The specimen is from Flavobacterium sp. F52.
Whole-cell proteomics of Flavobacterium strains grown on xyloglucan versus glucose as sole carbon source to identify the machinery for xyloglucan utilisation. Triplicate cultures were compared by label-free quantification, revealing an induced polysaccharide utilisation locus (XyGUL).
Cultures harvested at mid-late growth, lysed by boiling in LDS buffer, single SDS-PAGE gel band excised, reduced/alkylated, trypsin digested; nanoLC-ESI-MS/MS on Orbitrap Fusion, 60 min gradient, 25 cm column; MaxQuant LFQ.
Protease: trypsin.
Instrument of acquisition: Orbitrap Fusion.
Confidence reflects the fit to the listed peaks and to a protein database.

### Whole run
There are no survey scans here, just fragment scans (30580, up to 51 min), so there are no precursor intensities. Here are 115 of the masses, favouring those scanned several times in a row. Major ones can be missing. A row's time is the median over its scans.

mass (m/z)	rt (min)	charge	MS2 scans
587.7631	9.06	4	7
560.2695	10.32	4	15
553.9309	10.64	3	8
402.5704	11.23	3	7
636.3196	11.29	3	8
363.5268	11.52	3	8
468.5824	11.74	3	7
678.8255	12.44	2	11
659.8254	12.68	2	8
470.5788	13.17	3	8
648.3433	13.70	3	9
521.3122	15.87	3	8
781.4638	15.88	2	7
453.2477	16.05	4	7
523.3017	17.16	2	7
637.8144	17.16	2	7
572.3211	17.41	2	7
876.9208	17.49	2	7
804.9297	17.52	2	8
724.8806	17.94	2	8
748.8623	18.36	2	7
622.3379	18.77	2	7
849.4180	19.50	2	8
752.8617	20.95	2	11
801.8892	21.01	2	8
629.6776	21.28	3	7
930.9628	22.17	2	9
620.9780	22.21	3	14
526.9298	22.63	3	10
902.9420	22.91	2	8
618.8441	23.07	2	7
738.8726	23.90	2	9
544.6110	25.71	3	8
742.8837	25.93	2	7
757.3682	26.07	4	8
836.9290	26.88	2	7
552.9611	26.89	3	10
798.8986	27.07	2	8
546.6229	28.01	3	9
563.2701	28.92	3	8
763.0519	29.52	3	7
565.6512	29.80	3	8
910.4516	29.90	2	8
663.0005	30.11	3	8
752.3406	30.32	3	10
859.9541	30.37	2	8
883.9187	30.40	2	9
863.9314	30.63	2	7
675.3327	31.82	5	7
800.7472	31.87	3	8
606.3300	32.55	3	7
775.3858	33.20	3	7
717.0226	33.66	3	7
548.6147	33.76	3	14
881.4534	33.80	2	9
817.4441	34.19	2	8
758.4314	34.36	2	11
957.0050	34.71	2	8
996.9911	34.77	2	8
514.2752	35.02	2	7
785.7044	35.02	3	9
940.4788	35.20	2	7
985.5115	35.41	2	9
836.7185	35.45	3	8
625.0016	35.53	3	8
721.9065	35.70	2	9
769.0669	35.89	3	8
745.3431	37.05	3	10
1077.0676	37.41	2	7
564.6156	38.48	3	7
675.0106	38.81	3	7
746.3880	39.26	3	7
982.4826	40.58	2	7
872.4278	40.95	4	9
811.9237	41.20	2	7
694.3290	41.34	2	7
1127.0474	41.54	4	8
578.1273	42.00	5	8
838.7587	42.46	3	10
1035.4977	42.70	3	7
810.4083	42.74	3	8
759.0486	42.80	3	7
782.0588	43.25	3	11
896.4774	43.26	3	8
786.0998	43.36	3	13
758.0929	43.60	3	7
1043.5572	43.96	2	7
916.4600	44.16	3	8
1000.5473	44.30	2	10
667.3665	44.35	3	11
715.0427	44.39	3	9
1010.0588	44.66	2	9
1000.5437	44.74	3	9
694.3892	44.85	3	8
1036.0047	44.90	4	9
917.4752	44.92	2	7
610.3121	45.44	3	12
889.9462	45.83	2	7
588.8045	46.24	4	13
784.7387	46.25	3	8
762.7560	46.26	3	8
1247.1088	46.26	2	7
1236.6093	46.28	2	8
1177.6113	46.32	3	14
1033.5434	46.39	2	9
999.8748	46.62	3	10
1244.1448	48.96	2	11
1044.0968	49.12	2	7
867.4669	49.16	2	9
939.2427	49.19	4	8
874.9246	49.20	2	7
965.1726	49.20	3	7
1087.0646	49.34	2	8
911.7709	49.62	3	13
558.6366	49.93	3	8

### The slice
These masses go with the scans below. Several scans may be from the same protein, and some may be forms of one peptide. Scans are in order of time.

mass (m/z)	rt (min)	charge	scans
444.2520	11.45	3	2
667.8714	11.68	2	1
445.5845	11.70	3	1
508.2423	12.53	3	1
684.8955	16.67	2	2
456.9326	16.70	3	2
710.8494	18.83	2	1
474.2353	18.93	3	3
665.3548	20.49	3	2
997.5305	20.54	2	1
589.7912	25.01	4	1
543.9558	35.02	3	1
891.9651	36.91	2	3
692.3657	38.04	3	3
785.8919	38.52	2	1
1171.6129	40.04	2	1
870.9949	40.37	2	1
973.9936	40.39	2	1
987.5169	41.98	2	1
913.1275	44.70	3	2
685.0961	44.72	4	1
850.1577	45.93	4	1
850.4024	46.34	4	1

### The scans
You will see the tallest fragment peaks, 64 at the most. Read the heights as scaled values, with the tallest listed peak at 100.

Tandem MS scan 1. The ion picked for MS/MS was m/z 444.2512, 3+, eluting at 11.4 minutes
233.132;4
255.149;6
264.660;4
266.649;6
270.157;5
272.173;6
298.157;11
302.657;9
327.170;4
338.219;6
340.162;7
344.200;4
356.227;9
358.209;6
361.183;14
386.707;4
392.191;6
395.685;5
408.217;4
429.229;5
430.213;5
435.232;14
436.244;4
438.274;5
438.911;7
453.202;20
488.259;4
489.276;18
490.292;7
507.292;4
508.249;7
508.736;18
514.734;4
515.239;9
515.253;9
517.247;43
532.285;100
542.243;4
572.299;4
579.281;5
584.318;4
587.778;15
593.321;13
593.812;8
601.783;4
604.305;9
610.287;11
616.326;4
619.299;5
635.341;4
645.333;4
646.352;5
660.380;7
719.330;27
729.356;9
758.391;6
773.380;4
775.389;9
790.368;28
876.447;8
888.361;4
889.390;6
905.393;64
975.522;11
Candidate: KQVVSEKPYPR (confidence 99%)
Ion assignments:
| m/z | ion |
|---|---|
| 255.149 | y2-NH3 |
| 266.649 | y4++ |
| 272.173 | y2 |
| 338.219 | b3-H2O |
| 356.227 | b3 |
| 386.707 | y6-NH3++ |
| 430.213 | y7-NH3++ |
| 435.232 | y3 |
| 438.274 | b4-NH3 |
| 488.259 | y8++ |
| 515.253 | y4-NH3 |
| 532.285 | y4 |
| 593.321 | y10-NH3++ |
| 660.380 | y5 |
| 876.447 | y7 |
| 975.522 | y8 |
Further peaks fit a co-eluting peptide: IWKDADDKGER (3+), giving y3 361.183, y4 489.276, y5 604.305, y6 719.330, b6 729.356, y7 790.368, y8 905.393

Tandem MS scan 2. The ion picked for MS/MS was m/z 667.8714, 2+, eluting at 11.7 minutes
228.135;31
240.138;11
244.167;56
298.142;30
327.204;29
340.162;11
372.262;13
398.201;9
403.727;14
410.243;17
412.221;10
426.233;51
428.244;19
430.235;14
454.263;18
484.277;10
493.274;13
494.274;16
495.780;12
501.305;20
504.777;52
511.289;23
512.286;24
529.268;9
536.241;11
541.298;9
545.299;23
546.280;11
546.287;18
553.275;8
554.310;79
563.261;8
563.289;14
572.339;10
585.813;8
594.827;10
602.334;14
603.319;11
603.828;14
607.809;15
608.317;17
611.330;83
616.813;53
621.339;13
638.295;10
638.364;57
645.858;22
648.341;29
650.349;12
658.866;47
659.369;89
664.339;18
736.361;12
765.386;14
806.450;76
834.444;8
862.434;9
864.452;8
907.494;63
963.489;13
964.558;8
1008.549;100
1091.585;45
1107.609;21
Candidate: LNVTTHPAEKPK (confidence 99%)
Ion assignments:
| m/z | ion |
|---|---|
| 228.135 | b2 |
| 244.167 | y2 |
| 298.142 | internal PAE |
| 327.204 | b3 |
| 340.162 | internal TTH |
| 372.262 | y3 |
| 403.727 | y7++ |
| 410.243 | b4-H2O |
| 426.233 | internal PAEK |
| 428.244 | b4 |
| 484.277 | y4-NH3 |
| 495.780 | y9-H2O++ |
| 501.305 | y4 |
| 504.777 | y9++ |
| 511.289 | b5-H2O |
| 545.299 | y10-H2O++ |
| 546.287 | b10++ |
| 554.310 | y10++ |
| 572.339 | y5 |
| 585.813 | b11-H2O++ |
| 594.827 | b11++ |
| 602.334 | y11-H2O++ |
| 611.330 | y11++ |
| 648.341 | b6-H2O |
| 658.866 | p-H2O++ |
| 659.369 | p-NH3++ |
| 806.450 | y7 |
| 834.444 | b8 |
| 907.494 | y8 |
| 963.489 | b9 |
| 1008.549 | y9 |
| 1091.585 | b10 |
| 1107.609 | y10 |

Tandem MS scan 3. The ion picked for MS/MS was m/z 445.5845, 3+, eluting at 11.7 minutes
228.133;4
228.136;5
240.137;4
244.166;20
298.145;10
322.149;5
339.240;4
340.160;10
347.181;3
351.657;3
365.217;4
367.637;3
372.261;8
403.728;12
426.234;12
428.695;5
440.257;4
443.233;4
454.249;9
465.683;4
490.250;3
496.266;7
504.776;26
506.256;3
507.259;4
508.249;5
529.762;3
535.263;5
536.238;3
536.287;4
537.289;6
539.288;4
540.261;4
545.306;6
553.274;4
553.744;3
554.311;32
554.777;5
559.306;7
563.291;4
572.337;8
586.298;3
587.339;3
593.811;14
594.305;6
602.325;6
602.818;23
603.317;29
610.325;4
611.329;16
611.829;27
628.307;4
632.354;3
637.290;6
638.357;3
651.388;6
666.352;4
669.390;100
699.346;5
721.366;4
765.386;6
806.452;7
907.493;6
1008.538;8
The same neutral mass as scan 2, in a different charge state and at about the same time. Shared peaks include scan 2's y5, y7, y7++, y8, y9, y9++, y10++ and y11++.
Candidate: LNVTTHPAEKPK (confidence 99%)
Ion assignments:
| m/z | ion |
|---|---|
| 228.133 | b2 |
| 244.166 | y2 |
| 322.149 | internal TTH-H2O |
| 340.160 | internal TTH |
| 372.261 | y3 |
| 403.728 | y7++ |
| 426.234 | internal PAEK |
| 454.249 | y8++ |
| 496.266 | y9-NH3++ |
| 504.776 | y9++ |
| 537.289 | b10-H2O++ |
| 545.306 | y10-H2O++ |
| 554.311 | y10++ |
| 572.337 | y5 |
| 586.298 | b11-NH3++ |
| 602.325 | y11-H2O++ |
| 602.818 | y11-NH3++ |
| 603.317 | y11-NH3++ 13C |
| 611.329 | y11++ |
| 651.388 | y6-H2O |
| 666.352 | b6 |
| 669.390 | y6 |
| 806.452 | y7 |
| 907.493 | y8 |
| 1008.538 | y9 |
Further peaks fit a co-eluting peptide: KPIC(cam)EAVASHPK (3+), giving b3 339.240, y5 539.288, b5 628.307, y6 638.357, b6 699.346

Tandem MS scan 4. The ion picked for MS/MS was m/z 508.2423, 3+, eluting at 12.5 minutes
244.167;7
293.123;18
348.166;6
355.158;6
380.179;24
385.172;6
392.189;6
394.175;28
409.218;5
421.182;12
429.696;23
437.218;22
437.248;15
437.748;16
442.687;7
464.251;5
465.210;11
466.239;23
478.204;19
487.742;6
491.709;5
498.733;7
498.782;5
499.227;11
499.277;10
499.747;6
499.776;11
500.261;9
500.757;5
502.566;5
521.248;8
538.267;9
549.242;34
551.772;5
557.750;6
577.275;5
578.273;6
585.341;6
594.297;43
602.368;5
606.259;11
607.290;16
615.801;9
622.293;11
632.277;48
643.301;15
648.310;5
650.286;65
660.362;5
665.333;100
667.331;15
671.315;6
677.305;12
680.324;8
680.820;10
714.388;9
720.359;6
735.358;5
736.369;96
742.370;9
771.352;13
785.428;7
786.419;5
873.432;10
Candidate: (+26)-HEQGATHAAQGYAR (confidence 85%)
Ion assignments:
| m/z | ion |
|---|---|
| 293.123 | b2 |
| 385.172 | b7-H2O++ |
| 392.189 | y3-NH3 |
| 394.175 | b7++ |
| 409.218 | y3 |
| 421.182 | b3 |
| 429.696 | b8++ |
| 437.218 | y8++ |
| 465.210 | b9++ |
| 466.239 | y4 |
| 478.204 | b4 |
| 487.742 | y9++ |
| 502.566 | p-NH3+++ |
| 521.248 | a5 |
| 549.242 | b5 |
| 551.772 | y11++ |
| 557.750 | b11++ |
| 577.275 | y5-NH3 |
| 594.297 | y5 |
| 607.290 | y12-NH3++ |
| 615.801 | y12++ |
| 622.293 | a6 |
| 632.277 | b6-H2O |
| 648.310 | y6-NH3 |
| 650.286 | b6 |
| 665.333 | y6 |
| 671.315 | y13-H2O++ |
| 680.324 | y13++ |
| 680.820 | y13++ 13C |
| 736.369 | y7 |
| 873.432 | y8 |

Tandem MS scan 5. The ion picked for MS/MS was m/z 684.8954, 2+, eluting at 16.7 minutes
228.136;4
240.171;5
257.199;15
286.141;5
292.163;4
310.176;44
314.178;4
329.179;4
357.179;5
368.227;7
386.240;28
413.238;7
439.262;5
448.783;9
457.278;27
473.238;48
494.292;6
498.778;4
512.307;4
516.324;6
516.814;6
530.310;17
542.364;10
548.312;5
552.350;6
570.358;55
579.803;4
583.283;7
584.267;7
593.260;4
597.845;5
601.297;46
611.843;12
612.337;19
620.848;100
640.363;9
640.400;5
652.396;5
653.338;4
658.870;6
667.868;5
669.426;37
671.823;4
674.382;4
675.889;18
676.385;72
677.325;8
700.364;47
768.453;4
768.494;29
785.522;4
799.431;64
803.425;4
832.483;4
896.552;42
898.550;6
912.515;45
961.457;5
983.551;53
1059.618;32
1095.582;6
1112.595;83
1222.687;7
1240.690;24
Candidate: KKEAIVVQYYK (confidence 99%)
Ion assignments:
| m/z | ion |
|---|---|
| 240.171 | b2-NH3 |
| 257.199 | b2 |
| 292.163 | y2-H2O |
| 310.176 | y2 |
| 329.179 | internal KEA |
| 368.227 | b3-H2O |
| 386.240 | b3 |
| 413.238 | internal EAIV |
| 439.262 | b4-H2O |
| 448.783 | b8++ |
| 457.278 | b4 |
| 473.238 | y3 |
| 530.310 | b9++ |
| 542.364 | a5 |
| 552.350 | b5-H2O |
| 570.358 | b5 |
| 583.283 | y4-H2O |
| 584.267 | y4-NH3 |
| 601.297 | y4 |
| 611.843 | b10++ |
| 612.337 | y10-NH3++ |
| 620.848 | y10++ |
| 652.396 | b6-NH3 |
| 669.426 | b6 |
| 675.889 | p-H2O++ |
| 676.385 | p-NH3++ |
| 700.364 | y5 |
| 768.494 | b7 |
| 799.431 | y6 |
| 896.552 | b8 |
| 912.515 | y7 |
| 983.551 | y8 |
| 1059.618 | b9 |
| 1112.595 | y9 |
| 1222.687 | b10 |
| 1240.690 | y10 |

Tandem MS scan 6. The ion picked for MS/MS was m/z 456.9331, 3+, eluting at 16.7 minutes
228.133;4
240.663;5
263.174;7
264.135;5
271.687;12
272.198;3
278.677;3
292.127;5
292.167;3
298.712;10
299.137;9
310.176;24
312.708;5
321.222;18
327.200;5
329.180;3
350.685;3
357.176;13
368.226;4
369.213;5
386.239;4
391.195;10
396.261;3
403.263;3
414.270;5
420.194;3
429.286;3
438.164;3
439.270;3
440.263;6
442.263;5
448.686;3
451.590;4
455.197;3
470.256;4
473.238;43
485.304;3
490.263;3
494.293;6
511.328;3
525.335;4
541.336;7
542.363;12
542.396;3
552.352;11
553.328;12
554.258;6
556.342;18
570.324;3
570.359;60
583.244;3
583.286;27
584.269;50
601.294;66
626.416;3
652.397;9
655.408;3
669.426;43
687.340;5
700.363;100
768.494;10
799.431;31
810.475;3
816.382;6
Same neutral mass as scan 5, at another charge and at about the same time. Shared peaks include that scan's b5, b6, b7, y2, y3, y4, y5 and y6.
Candidate: KKEAIVVQYYK (confidence 99%)
Ion assignments:
| m/z | ion |
|---|---|
| 228.133 | internal VQ |
| 264.135 | internal QY-CO |
| 292.127 | internal QY |
| 292.167 | y2-H2O |
| 310.176 | y2 |
| 327.200 | internal VVQ |
| 329.180 | internal KEA |
| 350.685 | y5++ |
| 368.226 | b3-H2O |
| 369.213 | b3-NH3 |
| 386.239 | b3 |
| 391.195 | internal VQY |
| 440.263 | b8-NH3++ |
| 442.263 | internal KEAI |
| 473.238 | y3 |
| 490.263 | internal VVQY |
| 542.363 | a5 |
| 552.352 | b5-H2O |
| 553.328 | b5-NH3 |
| 554.258 | internal VQYY |
| 570.359 | b5 |
| 583.286 | y4-H2O |
| 584.269 | y4-NH3 |
| 601.294 | y4 |
| 652.397 | b6-NH3 |
| 669.426 | b6 |
| 700.363 | y5 |
| 768.494 | b7 |
| 799.431 | y6 |

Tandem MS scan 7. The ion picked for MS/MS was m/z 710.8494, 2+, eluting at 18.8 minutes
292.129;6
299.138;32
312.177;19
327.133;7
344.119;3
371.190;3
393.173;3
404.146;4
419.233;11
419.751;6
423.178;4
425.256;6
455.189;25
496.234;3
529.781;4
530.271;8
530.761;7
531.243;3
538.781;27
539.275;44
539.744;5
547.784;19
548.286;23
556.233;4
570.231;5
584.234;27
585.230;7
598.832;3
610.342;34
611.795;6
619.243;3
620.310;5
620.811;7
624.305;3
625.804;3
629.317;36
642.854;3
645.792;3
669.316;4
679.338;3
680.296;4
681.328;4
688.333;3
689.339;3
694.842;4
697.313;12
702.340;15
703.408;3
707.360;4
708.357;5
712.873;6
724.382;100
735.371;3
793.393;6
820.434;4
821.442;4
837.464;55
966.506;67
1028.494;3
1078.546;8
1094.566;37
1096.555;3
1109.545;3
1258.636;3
Candidate: YYQEINANIHR (confidence 99%)
Ion assignments:
| m/z | ion |
|---|---|
| 292.129 | internal YQ |
| 299.138 | a2 |
| 312.177 | y2 |
| 327.133 | b2 |
| 371.190 | internal QEI |
| 419.233 | y7++ |
| 425.256 | y3 |
| 455.189 | b3 |
| 538.781 | y9-H2O++ |
| 539.275 | y9-NH3++ |
| 547.784 | y9++ |
| 548.286 | y9++ 13C |
| 556.233 | a4 |
| 584.234 | b4 |
| 610.342 | y5 |
| 620.310 | y10-H2O++ |
| 620.811 | y10-NH3++ |
| 629.317 | y10++ |
| 669.316 | a5 |
| 680.296 | b5-NH3 |
| 697.313 | b5 |
| 702.340 | p-NH3++ |
| 707.360 | y6-NH3 |
| 724.382 | y6 |
| 820.434 | y7-NH3 |
| 821.442 | y7-NH3 13C |
| 837.464 | y7 |
| 966.506 | y8 |
| 1094.566 | y9 |

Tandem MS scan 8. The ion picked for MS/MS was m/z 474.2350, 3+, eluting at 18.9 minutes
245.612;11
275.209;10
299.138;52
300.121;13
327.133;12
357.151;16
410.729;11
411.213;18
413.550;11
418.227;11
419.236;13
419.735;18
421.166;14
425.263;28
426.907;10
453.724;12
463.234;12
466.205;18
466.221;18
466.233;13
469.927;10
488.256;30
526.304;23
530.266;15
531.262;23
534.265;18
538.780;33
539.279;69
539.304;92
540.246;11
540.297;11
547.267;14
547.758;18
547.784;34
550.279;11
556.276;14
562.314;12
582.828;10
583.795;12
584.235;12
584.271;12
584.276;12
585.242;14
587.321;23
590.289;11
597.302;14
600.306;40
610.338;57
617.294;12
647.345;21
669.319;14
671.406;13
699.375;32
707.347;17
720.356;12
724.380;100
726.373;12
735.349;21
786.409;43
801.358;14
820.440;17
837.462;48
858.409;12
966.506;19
The same neutral mass as scan 7, at another charge and at about the same time. The peaks in common include scan 7's b4, y3, y5, y6, y7, y7++, y8 and y9++.
Candidate: YYQEINANIHR (confidence 99%)
Ion assignments:
| m/z | ion |
|---|---|
| 299.138 | a2 |
| 327.133 | b2 |
| 410.729 | y7-NH3++ |
| 419.236 | y7++ |
| 421.166 | internal YQE |
| 425.263 | y3 |
| 538.780 | y9-H2O++ |
| 539.279 | y9-NH3++ |
| 539.304 | y4 |
| 547.784 | y9++ |
| 584.235 | b4 |
| 610.338 | y5 |
| 707.347 | y6-NH3 |
| 724.380 | y6 |
| 820.440 | y7-NH3 |
| 837.462 | y7 |
| 966.506 | y8 |

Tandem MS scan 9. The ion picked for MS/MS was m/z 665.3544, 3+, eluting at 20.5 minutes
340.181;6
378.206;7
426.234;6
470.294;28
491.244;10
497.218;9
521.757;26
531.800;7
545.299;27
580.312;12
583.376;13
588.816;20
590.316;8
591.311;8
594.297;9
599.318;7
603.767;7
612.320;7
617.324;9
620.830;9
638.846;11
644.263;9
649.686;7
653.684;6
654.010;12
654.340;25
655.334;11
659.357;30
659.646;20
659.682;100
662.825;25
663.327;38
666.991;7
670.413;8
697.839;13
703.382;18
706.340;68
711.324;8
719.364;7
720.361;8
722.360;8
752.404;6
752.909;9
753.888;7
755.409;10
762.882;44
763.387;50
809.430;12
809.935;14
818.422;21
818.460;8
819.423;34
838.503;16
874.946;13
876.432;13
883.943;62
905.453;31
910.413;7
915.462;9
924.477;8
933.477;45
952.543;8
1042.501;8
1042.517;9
Candidate: KVEILSPANHSVEVNTEK (confidence 99%)
Ion assignments:
| m/z | ion |
|---|---|
| 340.181 | b3-NH3 |
| 470.294 | b4 |
| 491.244 | y4 |
| 521.757 | y9++ |
| 545.299 | b10++ |
| 580.312 | b11-NH3++ |
| 583.376 | b5 |
| 588.816 | b11++ |
| 590.316 | y5 |
| 659.357 | p-H2O+++ |
| 659.682 | p-NH3+++ |
| 662.825 | y12++ |
| 663.327 | y12++ 13C |
| 670.413 | b6 |
| 706.340 | y13++ |
| 719.364 | y6 |
| 752.404 | b14++ |
| 752.909 | b14++ 13C |
| 753.888 | y14-H2O++ |
| 762.882 | y14++ |
| 763.387 | y14++ 13C |
| 809.430 | b15++ |
| 809.935 | b15++ 13C |
| 818.422 | y7 |
| 819.423 | y15++ |
| 838.503 | b8 |
| 874.946 | y16-H2O++ |
| 883.943 | y16++ |
| 905.453 | y8 |
| 915.462 | b17-H2O++ |
| 924.477 | b17++ |
| 933.477 | y17++ |
| 952.543 | b9 |
| 1042.517 | y9 |

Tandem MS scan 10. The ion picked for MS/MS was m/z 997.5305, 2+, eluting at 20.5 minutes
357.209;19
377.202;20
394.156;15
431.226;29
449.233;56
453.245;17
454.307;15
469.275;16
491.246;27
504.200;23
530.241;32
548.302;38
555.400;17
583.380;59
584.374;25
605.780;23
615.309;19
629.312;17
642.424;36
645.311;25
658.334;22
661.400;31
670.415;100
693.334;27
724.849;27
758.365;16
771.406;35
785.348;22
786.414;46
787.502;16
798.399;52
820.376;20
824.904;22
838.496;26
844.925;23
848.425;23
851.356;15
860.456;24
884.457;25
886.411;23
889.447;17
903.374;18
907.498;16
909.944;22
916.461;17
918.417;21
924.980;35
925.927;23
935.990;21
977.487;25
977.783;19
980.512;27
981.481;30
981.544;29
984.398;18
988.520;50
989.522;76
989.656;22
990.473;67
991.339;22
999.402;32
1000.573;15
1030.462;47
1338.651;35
Same neutral mass as scan 9, in a different charge state and at about the same time. Recurring here: scan 9's b5, b6, b8 and y4.
Candidate: KVEILSPANHSVEVNTEK (confidence 90%)
Ion assignments:
| m/z | ion |
|---|---|
| 357.209 | b3 |
| 377.202 | y3 |
| 491.246 | y4 |
| 583.380 | b5 |
| 605.780 | y11-NH3++ |
| 670.415 | b6 |
| 838.496 | b8 |
| 924.980 | y17-NH3++ |
| 988.520 | p-H2O++ |
Further peaks fit a co-eluting peptide: AETVEKQEDGTFIVTSNK (2+), giving y4 449.233, b5 530.241, y5 548.302, b6 658.334, b9 1030.462, y12 1338.651

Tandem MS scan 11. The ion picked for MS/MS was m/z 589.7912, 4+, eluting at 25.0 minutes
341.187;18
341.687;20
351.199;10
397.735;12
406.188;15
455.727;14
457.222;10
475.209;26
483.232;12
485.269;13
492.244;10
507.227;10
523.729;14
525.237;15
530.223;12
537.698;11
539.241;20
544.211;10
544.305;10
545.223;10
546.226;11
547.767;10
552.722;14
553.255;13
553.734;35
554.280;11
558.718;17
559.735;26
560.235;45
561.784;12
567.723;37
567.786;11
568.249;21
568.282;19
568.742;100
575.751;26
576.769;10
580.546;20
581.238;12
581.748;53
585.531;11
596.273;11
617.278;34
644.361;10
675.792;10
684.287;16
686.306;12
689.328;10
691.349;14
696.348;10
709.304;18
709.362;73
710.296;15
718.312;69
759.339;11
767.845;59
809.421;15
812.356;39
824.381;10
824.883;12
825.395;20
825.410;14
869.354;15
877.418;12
Candidate: HSKGDAIIVSDVGQHQMFAC(cam)R (confidence 90%)
Ion assignments:
| m/z | ion |
|---|---|
| 406.188 | y3 |
| 475.209 | y7++ |
| 507.227 | b5-H2O |
| 525.237 | b5 |
| 539.241 | y8++ |
| 553.255 | y4 |
| 568.282 | a6 |
| 585.531 | p-NH3++++ |
| 596.273 | b6 |
| 617.278 | y10++ |
| 684.287 | y5 |
| 691.349 | b7-H2O |
| 709.304 | y12-H2O++ |
| 709.362 | b7 |
| 718.312 | y12++ |
| 759.339 | y13-NH3++ |
| 767.845 | y13++ |
| 812.356 | y6 |
| 824.381 | y14++ |
| 824.883 | y14++ 13C |

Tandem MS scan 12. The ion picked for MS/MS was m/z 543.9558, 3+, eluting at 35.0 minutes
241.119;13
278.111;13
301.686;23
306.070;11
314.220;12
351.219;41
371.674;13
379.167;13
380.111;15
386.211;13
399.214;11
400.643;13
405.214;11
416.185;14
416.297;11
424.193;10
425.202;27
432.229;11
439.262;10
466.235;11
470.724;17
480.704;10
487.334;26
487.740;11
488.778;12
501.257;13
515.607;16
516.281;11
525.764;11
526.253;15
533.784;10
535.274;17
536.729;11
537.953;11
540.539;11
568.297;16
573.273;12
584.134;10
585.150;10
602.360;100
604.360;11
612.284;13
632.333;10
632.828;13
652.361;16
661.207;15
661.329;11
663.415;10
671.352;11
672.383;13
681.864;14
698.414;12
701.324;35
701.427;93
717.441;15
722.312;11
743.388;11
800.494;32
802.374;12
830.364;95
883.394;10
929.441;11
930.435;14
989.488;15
Candidate: HLSFTDEVVDAIKR (confidence 90%)
Ion assignments:
| m/z | ion |
|---|---|
| 301.686 | y5++ |
| 351.219 | y6++ |
| 416.297 | y3 |
| 487.334 | y4 |
| 537.953 | p-H2O+++ |
| 602.360 | y5 |
| 701.324 | b6 |
| 701.427 | y6 |
| 800.494 | y7 |
| 802.374 | a7 |
| 830.364 | b7 |
| 929.441 | b8 |

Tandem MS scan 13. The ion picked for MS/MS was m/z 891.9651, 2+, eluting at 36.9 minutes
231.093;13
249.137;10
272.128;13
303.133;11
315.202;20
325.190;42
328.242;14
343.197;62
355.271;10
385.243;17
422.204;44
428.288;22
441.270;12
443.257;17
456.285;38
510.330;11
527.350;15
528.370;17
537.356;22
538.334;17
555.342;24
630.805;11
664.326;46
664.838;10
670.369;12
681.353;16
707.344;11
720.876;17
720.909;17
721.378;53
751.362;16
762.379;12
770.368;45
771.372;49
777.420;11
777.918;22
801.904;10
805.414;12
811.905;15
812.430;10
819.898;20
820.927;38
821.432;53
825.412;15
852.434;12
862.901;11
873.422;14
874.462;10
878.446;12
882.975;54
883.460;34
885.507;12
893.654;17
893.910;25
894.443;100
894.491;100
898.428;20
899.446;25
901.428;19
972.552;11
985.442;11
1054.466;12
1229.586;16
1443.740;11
Candidate: AASILVDSKFESIMGSK (confidence 99%)
Ion assignments:
| m/z | ion |
|---|---|
| 315.202 | a4 |
| 325.190 | b4-H2O |
| 343.197 | b4 |
| 385.243 | internal ASIL |
| 422.204 | y4 |
| 428.288 | a5 |
| 441.270 | internal ILVD |
| 443.257 | b9++ |
| 456.285 | b5 |
| 527.350 | a6 |
| 555.342 | b6 |
| 664.326 | y12++ |
| 670.369 | b7 |
| 720.876 | y13++ |
| 751.362 | y7 |
| 777.420 | y14++ |
| 812.430 | y15-NH3++ |
| 820.927 | y15++ |
| 821.432 | y15++ 13C |
| 882.975 | p-H2O++ |
| 883.460 | p-NH3++ |
| 885.507 | b9 |
| 898.428 | y8 |

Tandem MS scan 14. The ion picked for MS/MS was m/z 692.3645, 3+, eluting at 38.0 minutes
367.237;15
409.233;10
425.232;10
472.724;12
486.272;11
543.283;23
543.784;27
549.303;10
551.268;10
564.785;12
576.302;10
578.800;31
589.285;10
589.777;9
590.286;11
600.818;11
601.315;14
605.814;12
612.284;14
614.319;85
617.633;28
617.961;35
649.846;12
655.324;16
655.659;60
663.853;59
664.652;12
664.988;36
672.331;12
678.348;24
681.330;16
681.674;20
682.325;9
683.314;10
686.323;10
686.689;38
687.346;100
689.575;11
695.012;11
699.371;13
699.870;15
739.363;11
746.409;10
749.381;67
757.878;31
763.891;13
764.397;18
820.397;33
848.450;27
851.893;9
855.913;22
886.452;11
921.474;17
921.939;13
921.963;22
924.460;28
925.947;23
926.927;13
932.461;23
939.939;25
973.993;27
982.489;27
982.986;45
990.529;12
Candidate: KVTQREDLDAAVAEMLASK (confidence 99%)
Ion assignments:
| m/z | ion |
|---|---|
| 543.283 | b9++ |
| 543.784 | b9++ 13C |
| 549.303 | y5 |
| 578.800 | b10++ |
| 600.818 | y12-H2O++ |
| 601.315 | y12-NH3++ |
| 614.319 | b11++ |
| 663.853 | b12++ |
| 678.348 | y6 |
| 686.689 | p-NH3+++ |
| 699.371 | b13++ |
| 699.870 | b13++ 13C |
| 749.381 | y7 |
| 763.891 | b14++ |
| 764.397 | b14++ 13C |
| 848.450 | y8 |
| 921.474 | b17++ |
| 924.460 | y17++ |
| 973.993 | y18++ |
| 990.529 | y10 |

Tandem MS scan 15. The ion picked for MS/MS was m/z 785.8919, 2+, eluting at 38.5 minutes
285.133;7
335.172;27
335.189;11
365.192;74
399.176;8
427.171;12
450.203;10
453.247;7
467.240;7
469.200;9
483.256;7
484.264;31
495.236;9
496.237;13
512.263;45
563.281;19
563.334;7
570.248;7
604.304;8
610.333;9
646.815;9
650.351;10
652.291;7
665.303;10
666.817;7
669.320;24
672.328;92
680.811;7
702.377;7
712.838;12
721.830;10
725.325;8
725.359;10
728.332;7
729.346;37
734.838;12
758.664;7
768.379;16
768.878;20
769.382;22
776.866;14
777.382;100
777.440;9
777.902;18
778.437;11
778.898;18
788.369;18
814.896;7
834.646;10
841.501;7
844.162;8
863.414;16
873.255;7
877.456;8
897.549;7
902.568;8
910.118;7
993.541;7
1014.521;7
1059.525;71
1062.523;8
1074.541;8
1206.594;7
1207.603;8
Candidate: LNHFPVNWIDGMK (confidence 99%)
Ion assignments:
| m/z | ion |
|---|---|
| 285.133 | internal HF |
| 335.172 | y3 |
| 365.192 | b3 |
| 399.176 | internal NHF |
| 450.203 | y4 |
| 484.264 | a4 |
| 495.236 | b4-NH3 |
| 496.237 | b8-NH3++ |
| 512.263 | b4 |
| 563.281 | y5 |
| 610.333 | internal PVNWI |
| 672.328 | y11++ |
| 712.838 | b12++ |
| 725.359 | internal PVNWID |
| 729.346 | y12++ |
| 777.382 | p-NH3++ |
| 863.414 | y7 |
| 1059.525 | y9 |
| 1206.594 | y10 |
| 1207.603 | y10 13C |

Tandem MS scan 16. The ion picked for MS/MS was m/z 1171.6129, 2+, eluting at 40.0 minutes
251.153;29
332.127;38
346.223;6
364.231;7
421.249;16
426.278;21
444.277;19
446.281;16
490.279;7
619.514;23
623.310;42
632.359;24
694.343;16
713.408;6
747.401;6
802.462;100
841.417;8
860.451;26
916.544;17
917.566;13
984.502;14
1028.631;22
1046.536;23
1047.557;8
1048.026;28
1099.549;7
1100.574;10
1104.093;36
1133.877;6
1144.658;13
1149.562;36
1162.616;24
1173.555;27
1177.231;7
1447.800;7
Candidate: HLLGSDAFQETDIIGISTPVTK (confidence 99%)
Ion assignments:
| m/z | ion |
|---|---|
| 251.153 | b2 |
| 346.223 | b3-H2O |
| 364.231 | b3 |
| 421.249 | b4 |
| 426.278 | y4-H2O |
| 444.277 | y4 |
| 490.279 | b5-H2O |
| 623.310 | b6 |
| 632.359 | y6 |
| 694.343 | b7 |
| 802.462 | y8 |
| 841.417 | b8 |
| 860.451 | y16++ |
| 1028.631 | y10 |
| 1046.536 | y20++ |
| 1048.026 | b20++ |
| 1162.616 | p-H2O++ |

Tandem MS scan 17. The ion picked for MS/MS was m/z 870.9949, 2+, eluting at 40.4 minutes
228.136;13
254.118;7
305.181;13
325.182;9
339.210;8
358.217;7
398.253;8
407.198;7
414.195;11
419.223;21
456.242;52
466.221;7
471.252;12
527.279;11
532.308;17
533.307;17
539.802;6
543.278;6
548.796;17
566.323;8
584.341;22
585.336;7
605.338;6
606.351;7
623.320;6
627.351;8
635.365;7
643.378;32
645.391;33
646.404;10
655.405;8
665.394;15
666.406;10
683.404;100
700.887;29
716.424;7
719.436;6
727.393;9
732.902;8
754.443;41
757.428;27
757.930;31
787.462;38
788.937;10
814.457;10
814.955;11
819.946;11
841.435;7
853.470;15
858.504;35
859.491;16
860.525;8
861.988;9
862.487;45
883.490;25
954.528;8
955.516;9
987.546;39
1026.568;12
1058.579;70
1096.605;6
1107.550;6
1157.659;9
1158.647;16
Candidate: LNLDKVAEAAALINSAK (confidence 99%)
Ion assignments:
| m/z | ion |
|---|---|
| 228.136 | b2 |
| 305.181 | y3 |
| 419.223 | y4 |
| 456.242 | b4 |
| 471.252 | internal NLDK |
| 532.308 | y5 |
| 539.802 | b11-H2O++ |
| 548.796 | b11++ |
| 566.323 | b5-H2O |
| 584.341 | b5 |
| 605.338 | b12++ |
| 643.378 | y13++ |
| 645.391 | y6 |
| 665.394 | b6-H2O |
| 683.404 | b6 |
| 700.887 | y14++ |
| 716.424 | y7 |
| 754.443 | b7 |
| 757.428 | y15++ |
| 757.930 | y15++ 13C |
| 787.462 | y8 |
| 788.937 | b16-H2O++ |
| 814.457 | y16++ |
| 814.955 | y16++ 13C |
| 858.504 | y9 |
| 861.988 | p-H2O++ |
| 862.487 | p-NH3++ |
| 883.490 | b8 |
| 954.528 | b9 |
| 987.546 | y10 |
| 1058.579 | y11 |
| 1096.605 | b11 |
| 1157.659 | y12 |

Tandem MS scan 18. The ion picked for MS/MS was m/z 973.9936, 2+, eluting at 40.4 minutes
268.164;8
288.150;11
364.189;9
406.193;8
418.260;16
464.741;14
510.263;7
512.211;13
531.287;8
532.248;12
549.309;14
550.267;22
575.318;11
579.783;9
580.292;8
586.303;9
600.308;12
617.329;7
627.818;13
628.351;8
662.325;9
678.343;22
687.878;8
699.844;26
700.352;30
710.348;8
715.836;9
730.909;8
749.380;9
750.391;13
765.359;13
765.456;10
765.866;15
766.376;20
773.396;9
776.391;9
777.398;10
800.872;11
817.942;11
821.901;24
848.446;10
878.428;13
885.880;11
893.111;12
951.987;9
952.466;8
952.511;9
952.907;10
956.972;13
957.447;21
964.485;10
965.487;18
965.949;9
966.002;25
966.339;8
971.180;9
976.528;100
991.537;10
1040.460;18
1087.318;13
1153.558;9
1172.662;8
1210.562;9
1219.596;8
Against scan 14, this peptide measures about 128.10 Da lighter. Shared peaks include scan 14's y6, y7 and y8. Moved by the same mass, divided by the ion's charge: that scan's b11++ to 550.267 (b10++ here), b14++ to 699.844 (b13++ here).
Candidate: VTQREDLDAAVAEMLASK (confidence 90%)
Ion assignments:
| m/z | ion |
|---|---|
| 288.150 | y3-NH3 |
| 418.260 | y4 |
| 531.287 | y5-H2O |
| 550.267 | b10++ |
| 678.343 | y6 |
| 699.844 | b13++ |
| 700.352 | b13++ 13C |
| 749.380 | y7 |
| 765.359 | b14++ |
| 765.866 | b14++ 13C |
| 821.901 | b15++ |
| 848.446 | y8 |
| 957.447 | b8 |

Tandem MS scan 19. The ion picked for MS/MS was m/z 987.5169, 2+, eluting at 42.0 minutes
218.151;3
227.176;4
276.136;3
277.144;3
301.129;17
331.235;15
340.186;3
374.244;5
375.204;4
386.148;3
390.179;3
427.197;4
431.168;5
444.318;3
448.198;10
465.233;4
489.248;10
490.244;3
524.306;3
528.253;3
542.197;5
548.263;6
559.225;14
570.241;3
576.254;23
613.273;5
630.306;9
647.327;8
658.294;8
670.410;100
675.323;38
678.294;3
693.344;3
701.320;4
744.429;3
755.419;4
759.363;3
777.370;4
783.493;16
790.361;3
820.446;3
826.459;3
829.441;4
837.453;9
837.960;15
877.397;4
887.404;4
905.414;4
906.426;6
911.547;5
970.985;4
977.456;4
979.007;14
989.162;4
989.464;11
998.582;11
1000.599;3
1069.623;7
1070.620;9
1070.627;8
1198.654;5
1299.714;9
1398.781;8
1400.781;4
Candidate: WNFQVTEASQIPEIIAK (confidence 99%)
Ion assignments:
| m/z | ion |
|---|---|
| 218.151 | y2 |
| 227.176 | internal II |
| 276.136 | internal FQ |
| 301.129 | b2 |
| 331.235 | y3 |
| 340.186 | internal IPE |
| 375.204 | internal FQV |
| 390.179 | internal NFQ |
| 431.168 | b3-NH3 |
| 444.318 | y4 |
| 448.198 | b3 |
| 489.248 | internal NFQV |
| 524.306 | internal PEIIA |
| 548.263 | a4 |
| 559.225 | b4-NH3 |
| 576.254 | b4 |
| 647.327 | a5 |
| 658.294 | b5-NH3 |
| 670.410 | y6 |
| 675.323 | b5 |
| 755.419 | y14-NH3++ |
| 783.493 | y7 |
| 837.453 | y15++ |
| 837.960 | y15++ 13C |
| 887.404 | b7-H2O |
| 905.414 | b7 |
| 911.547 | y8 |
| 979.007 | p-NH3++ |
| 998.582 | y9 |
| 1069.623 | y10 |
| 1070.620 | y10 13C |
| 1070.627 | y10 13C |
| 1198.654 | y11 |
| 1299.714 | y12 |
| 1398.781 | y13 |

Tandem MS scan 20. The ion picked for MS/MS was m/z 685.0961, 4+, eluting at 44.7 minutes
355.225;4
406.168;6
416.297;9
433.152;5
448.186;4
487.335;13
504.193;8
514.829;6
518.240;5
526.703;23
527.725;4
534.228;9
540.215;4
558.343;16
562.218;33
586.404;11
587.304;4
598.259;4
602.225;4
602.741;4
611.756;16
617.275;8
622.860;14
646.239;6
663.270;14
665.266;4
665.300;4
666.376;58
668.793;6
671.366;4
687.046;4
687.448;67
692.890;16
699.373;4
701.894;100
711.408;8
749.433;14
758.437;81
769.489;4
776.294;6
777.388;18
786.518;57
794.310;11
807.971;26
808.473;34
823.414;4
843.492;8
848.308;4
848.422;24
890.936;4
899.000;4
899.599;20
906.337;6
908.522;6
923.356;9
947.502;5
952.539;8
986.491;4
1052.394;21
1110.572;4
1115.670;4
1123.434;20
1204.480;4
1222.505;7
Candidate: FGSNQEMEEAVLASESELVTVALKR (confidence 99%)
Ion assignments:
| m/z | ion |
|---|---|
| 406.168 | b4 |
| 416.297 | y3 |
| 433.152 | internal SESE |
| 487.335 | y4 |
| 514.829 | y9++ |
| 534.228 | b5 |
| 558.343 | y10++ |
| 586.404 | y5 |
| 622.860 | y11++ |
| 646.239 | b6-NH3 |
| 663.270 | b6 |
| 666.376 | y12++ |
| 687.448 | y6 |
| 692.890 | y13-H2O++ |
| 701.894 | y13++ |
| 749.433 | y14-H2O++ |
| 758.437 | y14++ |
| 769.489 | y7-NH3 |
| 776.294 | b7-H2O |
| 786.518 | y7 |
| 794.310 | b7 |
| 807.971 | y15++ |
| 808.473 | y15++ 13C |
| 843.492 | y16++ |
| 899.000 | y17-H2O++ |
| 899.599 | y8 |
| 906.337 | b8-NH3 |
| 923.356 | b8 |
| 1052.394 | b9 |
| 1115.670 | y10 |
| 1123.434 | b10 |
| 1204.480 | b11-H2O |
| 1222.505 | b11 |

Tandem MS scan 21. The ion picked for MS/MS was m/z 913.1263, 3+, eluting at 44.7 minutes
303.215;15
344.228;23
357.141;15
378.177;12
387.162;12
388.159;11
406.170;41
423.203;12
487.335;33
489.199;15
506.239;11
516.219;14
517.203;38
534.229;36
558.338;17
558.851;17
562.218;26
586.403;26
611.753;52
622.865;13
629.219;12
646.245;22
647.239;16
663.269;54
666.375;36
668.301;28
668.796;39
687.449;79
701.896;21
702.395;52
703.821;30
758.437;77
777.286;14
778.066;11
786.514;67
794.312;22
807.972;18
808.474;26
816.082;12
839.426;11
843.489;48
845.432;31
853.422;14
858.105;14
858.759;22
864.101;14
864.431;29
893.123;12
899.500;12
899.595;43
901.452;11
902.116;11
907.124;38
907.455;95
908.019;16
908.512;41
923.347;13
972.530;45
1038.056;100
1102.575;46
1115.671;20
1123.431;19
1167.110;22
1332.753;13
The same neutral mass as scan 20, in a different charge state and at about the same time. The peaks in common include scan 20's y10, y10++, y11++, y12++, y13++, y14++, y15++ and y16++.
Candidate: FGSNQEMEEAVLASESELVTVALKR (confidence 98%)
Ion assignments:
| m/z | ion |
|---|---|
| 303.215 | y2 |
| 344.228 | y6++ |
| 378.177 | a4 |
| 387.162 | internal GSNQ |
| 388.159 | b4-H2O |
| 406.170 | b4 |
| 487.335 | y4 |
| 516.219 | b5-H2O |
| 517.203 | b5-NH3 |
| 534.229 | b5 |
| 558.338 | y10++ |
| 586.403 | y5 |
| 622.865 | y11++ |
| 646.245 | b6-NH3 |
| 663.269 | b6 |
| 666.375 | y12++ |
| 687.449 | y6 |
| 701.896 | y13++ |
| 758.437 | y14++ |
| 777.286 | b7-NH3 |
| 786.514 | y7 |
| 794.312 | b7 |
| 807.972 | y15++ |
| 808.474 | y15++ 13C |
| 816.082 | y22+++ |
| 843.489 | y16++ |
| 864.101 | y24+++ |
| 864.431 | y24+++ 13C |
| 899.500 | y17-NH3++ |
| 899.595 | y8 |
| 907.124 | p-H2O+++ |
| 907.455 | p-NH3+++ |
| 908.019 | y17++ |
| 923.347 | b8 |
| 972.530 | y18++ |
| 1038.056 | y19++ |
| 1102.575 | y20++ |
| 1115.671 | y10 |
| 1123.431 | b10 |

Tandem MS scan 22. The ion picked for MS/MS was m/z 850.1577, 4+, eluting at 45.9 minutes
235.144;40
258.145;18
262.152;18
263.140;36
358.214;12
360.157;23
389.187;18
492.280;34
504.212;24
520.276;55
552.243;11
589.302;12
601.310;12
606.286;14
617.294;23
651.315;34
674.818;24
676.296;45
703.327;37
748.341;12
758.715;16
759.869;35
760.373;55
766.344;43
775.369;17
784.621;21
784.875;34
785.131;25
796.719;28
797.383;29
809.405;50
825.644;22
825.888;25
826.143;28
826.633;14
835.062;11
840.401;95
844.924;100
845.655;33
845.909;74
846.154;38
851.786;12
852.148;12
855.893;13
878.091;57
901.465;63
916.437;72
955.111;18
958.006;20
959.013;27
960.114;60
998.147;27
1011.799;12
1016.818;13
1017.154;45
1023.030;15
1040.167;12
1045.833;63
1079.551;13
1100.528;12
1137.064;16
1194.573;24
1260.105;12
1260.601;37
Candidate: VYSGLMDIMDDNELLAVIGHEIGHVANNDSR (confidence 90%) / VYSGLMDIMDDNELIAVIGHEIGHVANNDSR (confidence 5%)
Mass alone cannot separate the I and L versions.
Ion assignments, taking the likeliest candidate:
| m/z | ion |
|---|---|
| 235.144 | a2 |
| 258.145 | internal SGL |
| 262.152 | y2 |
| 263.140 | b2 |
| 360.157 | internal LMD |
| 389.187 | b4-H2O |
| 492.280 | a5 |
| 520.276 | b5 |
| 601.310 | y17+++ |
| 606.286 | y11++ |
| 651.315 | b6 |
| 674.818 | y12++ |
| 676.296 | y6 |
| 703.327 | y13++ |
| 748.341 | b7-H2O |
| 759.869 | y14++ |
| 760.373 | y14++ 13C |
| 766.344 | b7 |
| 775.369 | y7 |
| 784.621 | y29++++ |
| 784.875 | y29++++ 13C |
| 785.131 | y29++++ 13C2 |
| 796.719 | y22+++ |
| 809.405 | y15++ |
| 840.401 | y23+++ |
| 844.924 | y16++ |
| 845.655 | p-H2O++++ |
| 845.909 | p-NH3++++ |
| 846.154 | p-NH3++++ 13C |
| 878.091 | y24+++ |
| 901.465 | y17++ |
| 916.437 | y25+++ |
| 958.006 | y18++ |
| 960.114 | y26+++ |
| 1016.818 | y28+++ |
| 1017.154 | y28+++ 13C |
| 1045.833 | y29+++ |
| 1079.551 | y20++ |
| 1137.064 | y21++ |
| 1194.573 | y22++ |
| 1260.105 | y23++ |

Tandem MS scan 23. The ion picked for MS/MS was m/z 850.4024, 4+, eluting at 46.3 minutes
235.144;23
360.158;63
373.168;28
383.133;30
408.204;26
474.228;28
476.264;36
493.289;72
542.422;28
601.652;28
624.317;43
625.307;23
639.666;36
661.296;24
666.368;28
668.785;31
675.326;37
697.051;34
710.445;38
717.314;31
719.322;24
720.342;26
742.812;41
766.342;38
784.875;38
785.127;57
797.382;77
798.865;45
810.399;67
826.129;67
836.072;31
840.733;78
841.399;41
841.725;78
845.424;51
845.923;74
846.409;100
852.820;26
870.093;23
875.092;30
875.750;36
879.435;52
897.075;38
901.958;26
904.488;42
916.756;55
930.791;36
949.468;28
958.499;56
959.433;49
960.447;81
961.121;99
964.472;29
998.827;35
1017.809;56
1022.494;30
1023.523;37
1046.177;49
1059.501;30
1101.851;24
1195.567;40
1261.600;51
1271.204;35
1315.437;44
Candidate: VYSGLMDIMDDNELLAVIGHEIGHVAN(deam)NDSR (confidence 45%)
Ion assignments:
| m/z | ion |
|---|---|
| 235.144 | a2 |
| 360.158 | y3-NH3 |
| 601.652 | y17+++ |
| 675.326 | y12++ |
| 766.342 | b7 |
| 784.875 | y29++++ |
| 785.127 | y29++++ 13C |
| 840.733 | y23+++ |
| 845.424 | y16++ |
| 845.923 | y16++ 13C |
| 875.092 | b24+++ |
| 879.435 | b8 |
| 901.958 | y17++ |
| 916.756 | y25+++ |
| 958.499 | y18++ |
| 960.447 | y26+++ |
| 1046.177 | y29+++ |

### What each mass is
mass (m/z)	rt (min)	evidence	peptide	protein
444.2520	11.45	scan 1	KQVVSEKPYPR	-
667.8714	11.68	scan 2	LNVTTHPAEKPK	-
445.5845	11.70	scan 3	LNVTTHPAEKPK	-
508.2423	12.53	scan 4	(+26)-HEQGATHAAQGYAR	Acetolactate synthase (A0A444VYF4)
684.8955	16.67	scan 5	KKEAIVVQYYK	-
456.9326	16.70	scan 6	KKEAIVVQYYK	-
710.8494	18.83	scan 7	YYQEINANIHR	-
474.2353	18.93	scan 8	YYQEINANIHR	-
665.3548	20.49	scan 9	KVEILSPANHSVEVNTEK	-
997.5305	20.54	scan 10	KVEILSPANHSVEVNTEK	-
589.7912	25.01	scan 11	HSKGDAIIVSDVGQHQMFAC(cam)R	Acetolactate synthase (A0A444VYF4)
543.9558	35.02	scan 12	HLSFTDEVVDAIKR	-
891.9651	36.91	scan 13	AASILVDSKFESIMGSK	-
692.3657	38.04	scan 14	KVTQREDLDAAVAEMLASK	Acetolactate synthase (A0A444VYF4)
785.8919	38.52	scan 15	LNHFPVNWIDGMK	-
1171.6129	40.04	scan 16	HLLGSDAFQETDIIGISTPVTK	Acetolactate synthase (A0A444VYF4)
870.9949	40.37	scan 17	LNLDKVAEAAALINSAK	Acetolactate synthase (A0A444VYF4)
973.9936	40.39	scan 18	VTQREDLDAAVAEMLASK	Acetolactate synthase (A0A444VYF4)
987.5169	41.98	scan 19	WNFQVTEASQIPEIIAK	Acetolactate synthase (A0A444VYF4)
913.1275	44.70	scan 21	FGSNQEMEEAVLASESELVTVALKR	-
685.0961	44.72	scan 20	FGSNQEMEEAVLASESELVTVALKR	-
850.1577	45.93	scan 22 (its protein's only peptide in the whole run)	VYSGLMDIMDDNELLAVIGHEIGHVANNDSR	Peptidase M48, Ste24p (A0A444VTE6) (rests on one peptide)
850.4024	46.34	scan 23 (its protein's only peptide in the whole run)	VYSGLMDIMDDNELLAVIGHEIGHVAN(deam)NDSR (only a guess)	Peptidase M48, Ste24p (A0A444VTE6), if the peptide is right (rests on one peptide)

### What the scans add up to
- Scans 4, 11, 14, 16, 17, 18 and 19: 7 peptides of Acetolactate synthase (NU08_2231, A0A444VYF4, Flavobacterium anhuiense). These scans cover residues 50-63, 106-144, 189-205, 381-401 and 513-531 of its 562 residues.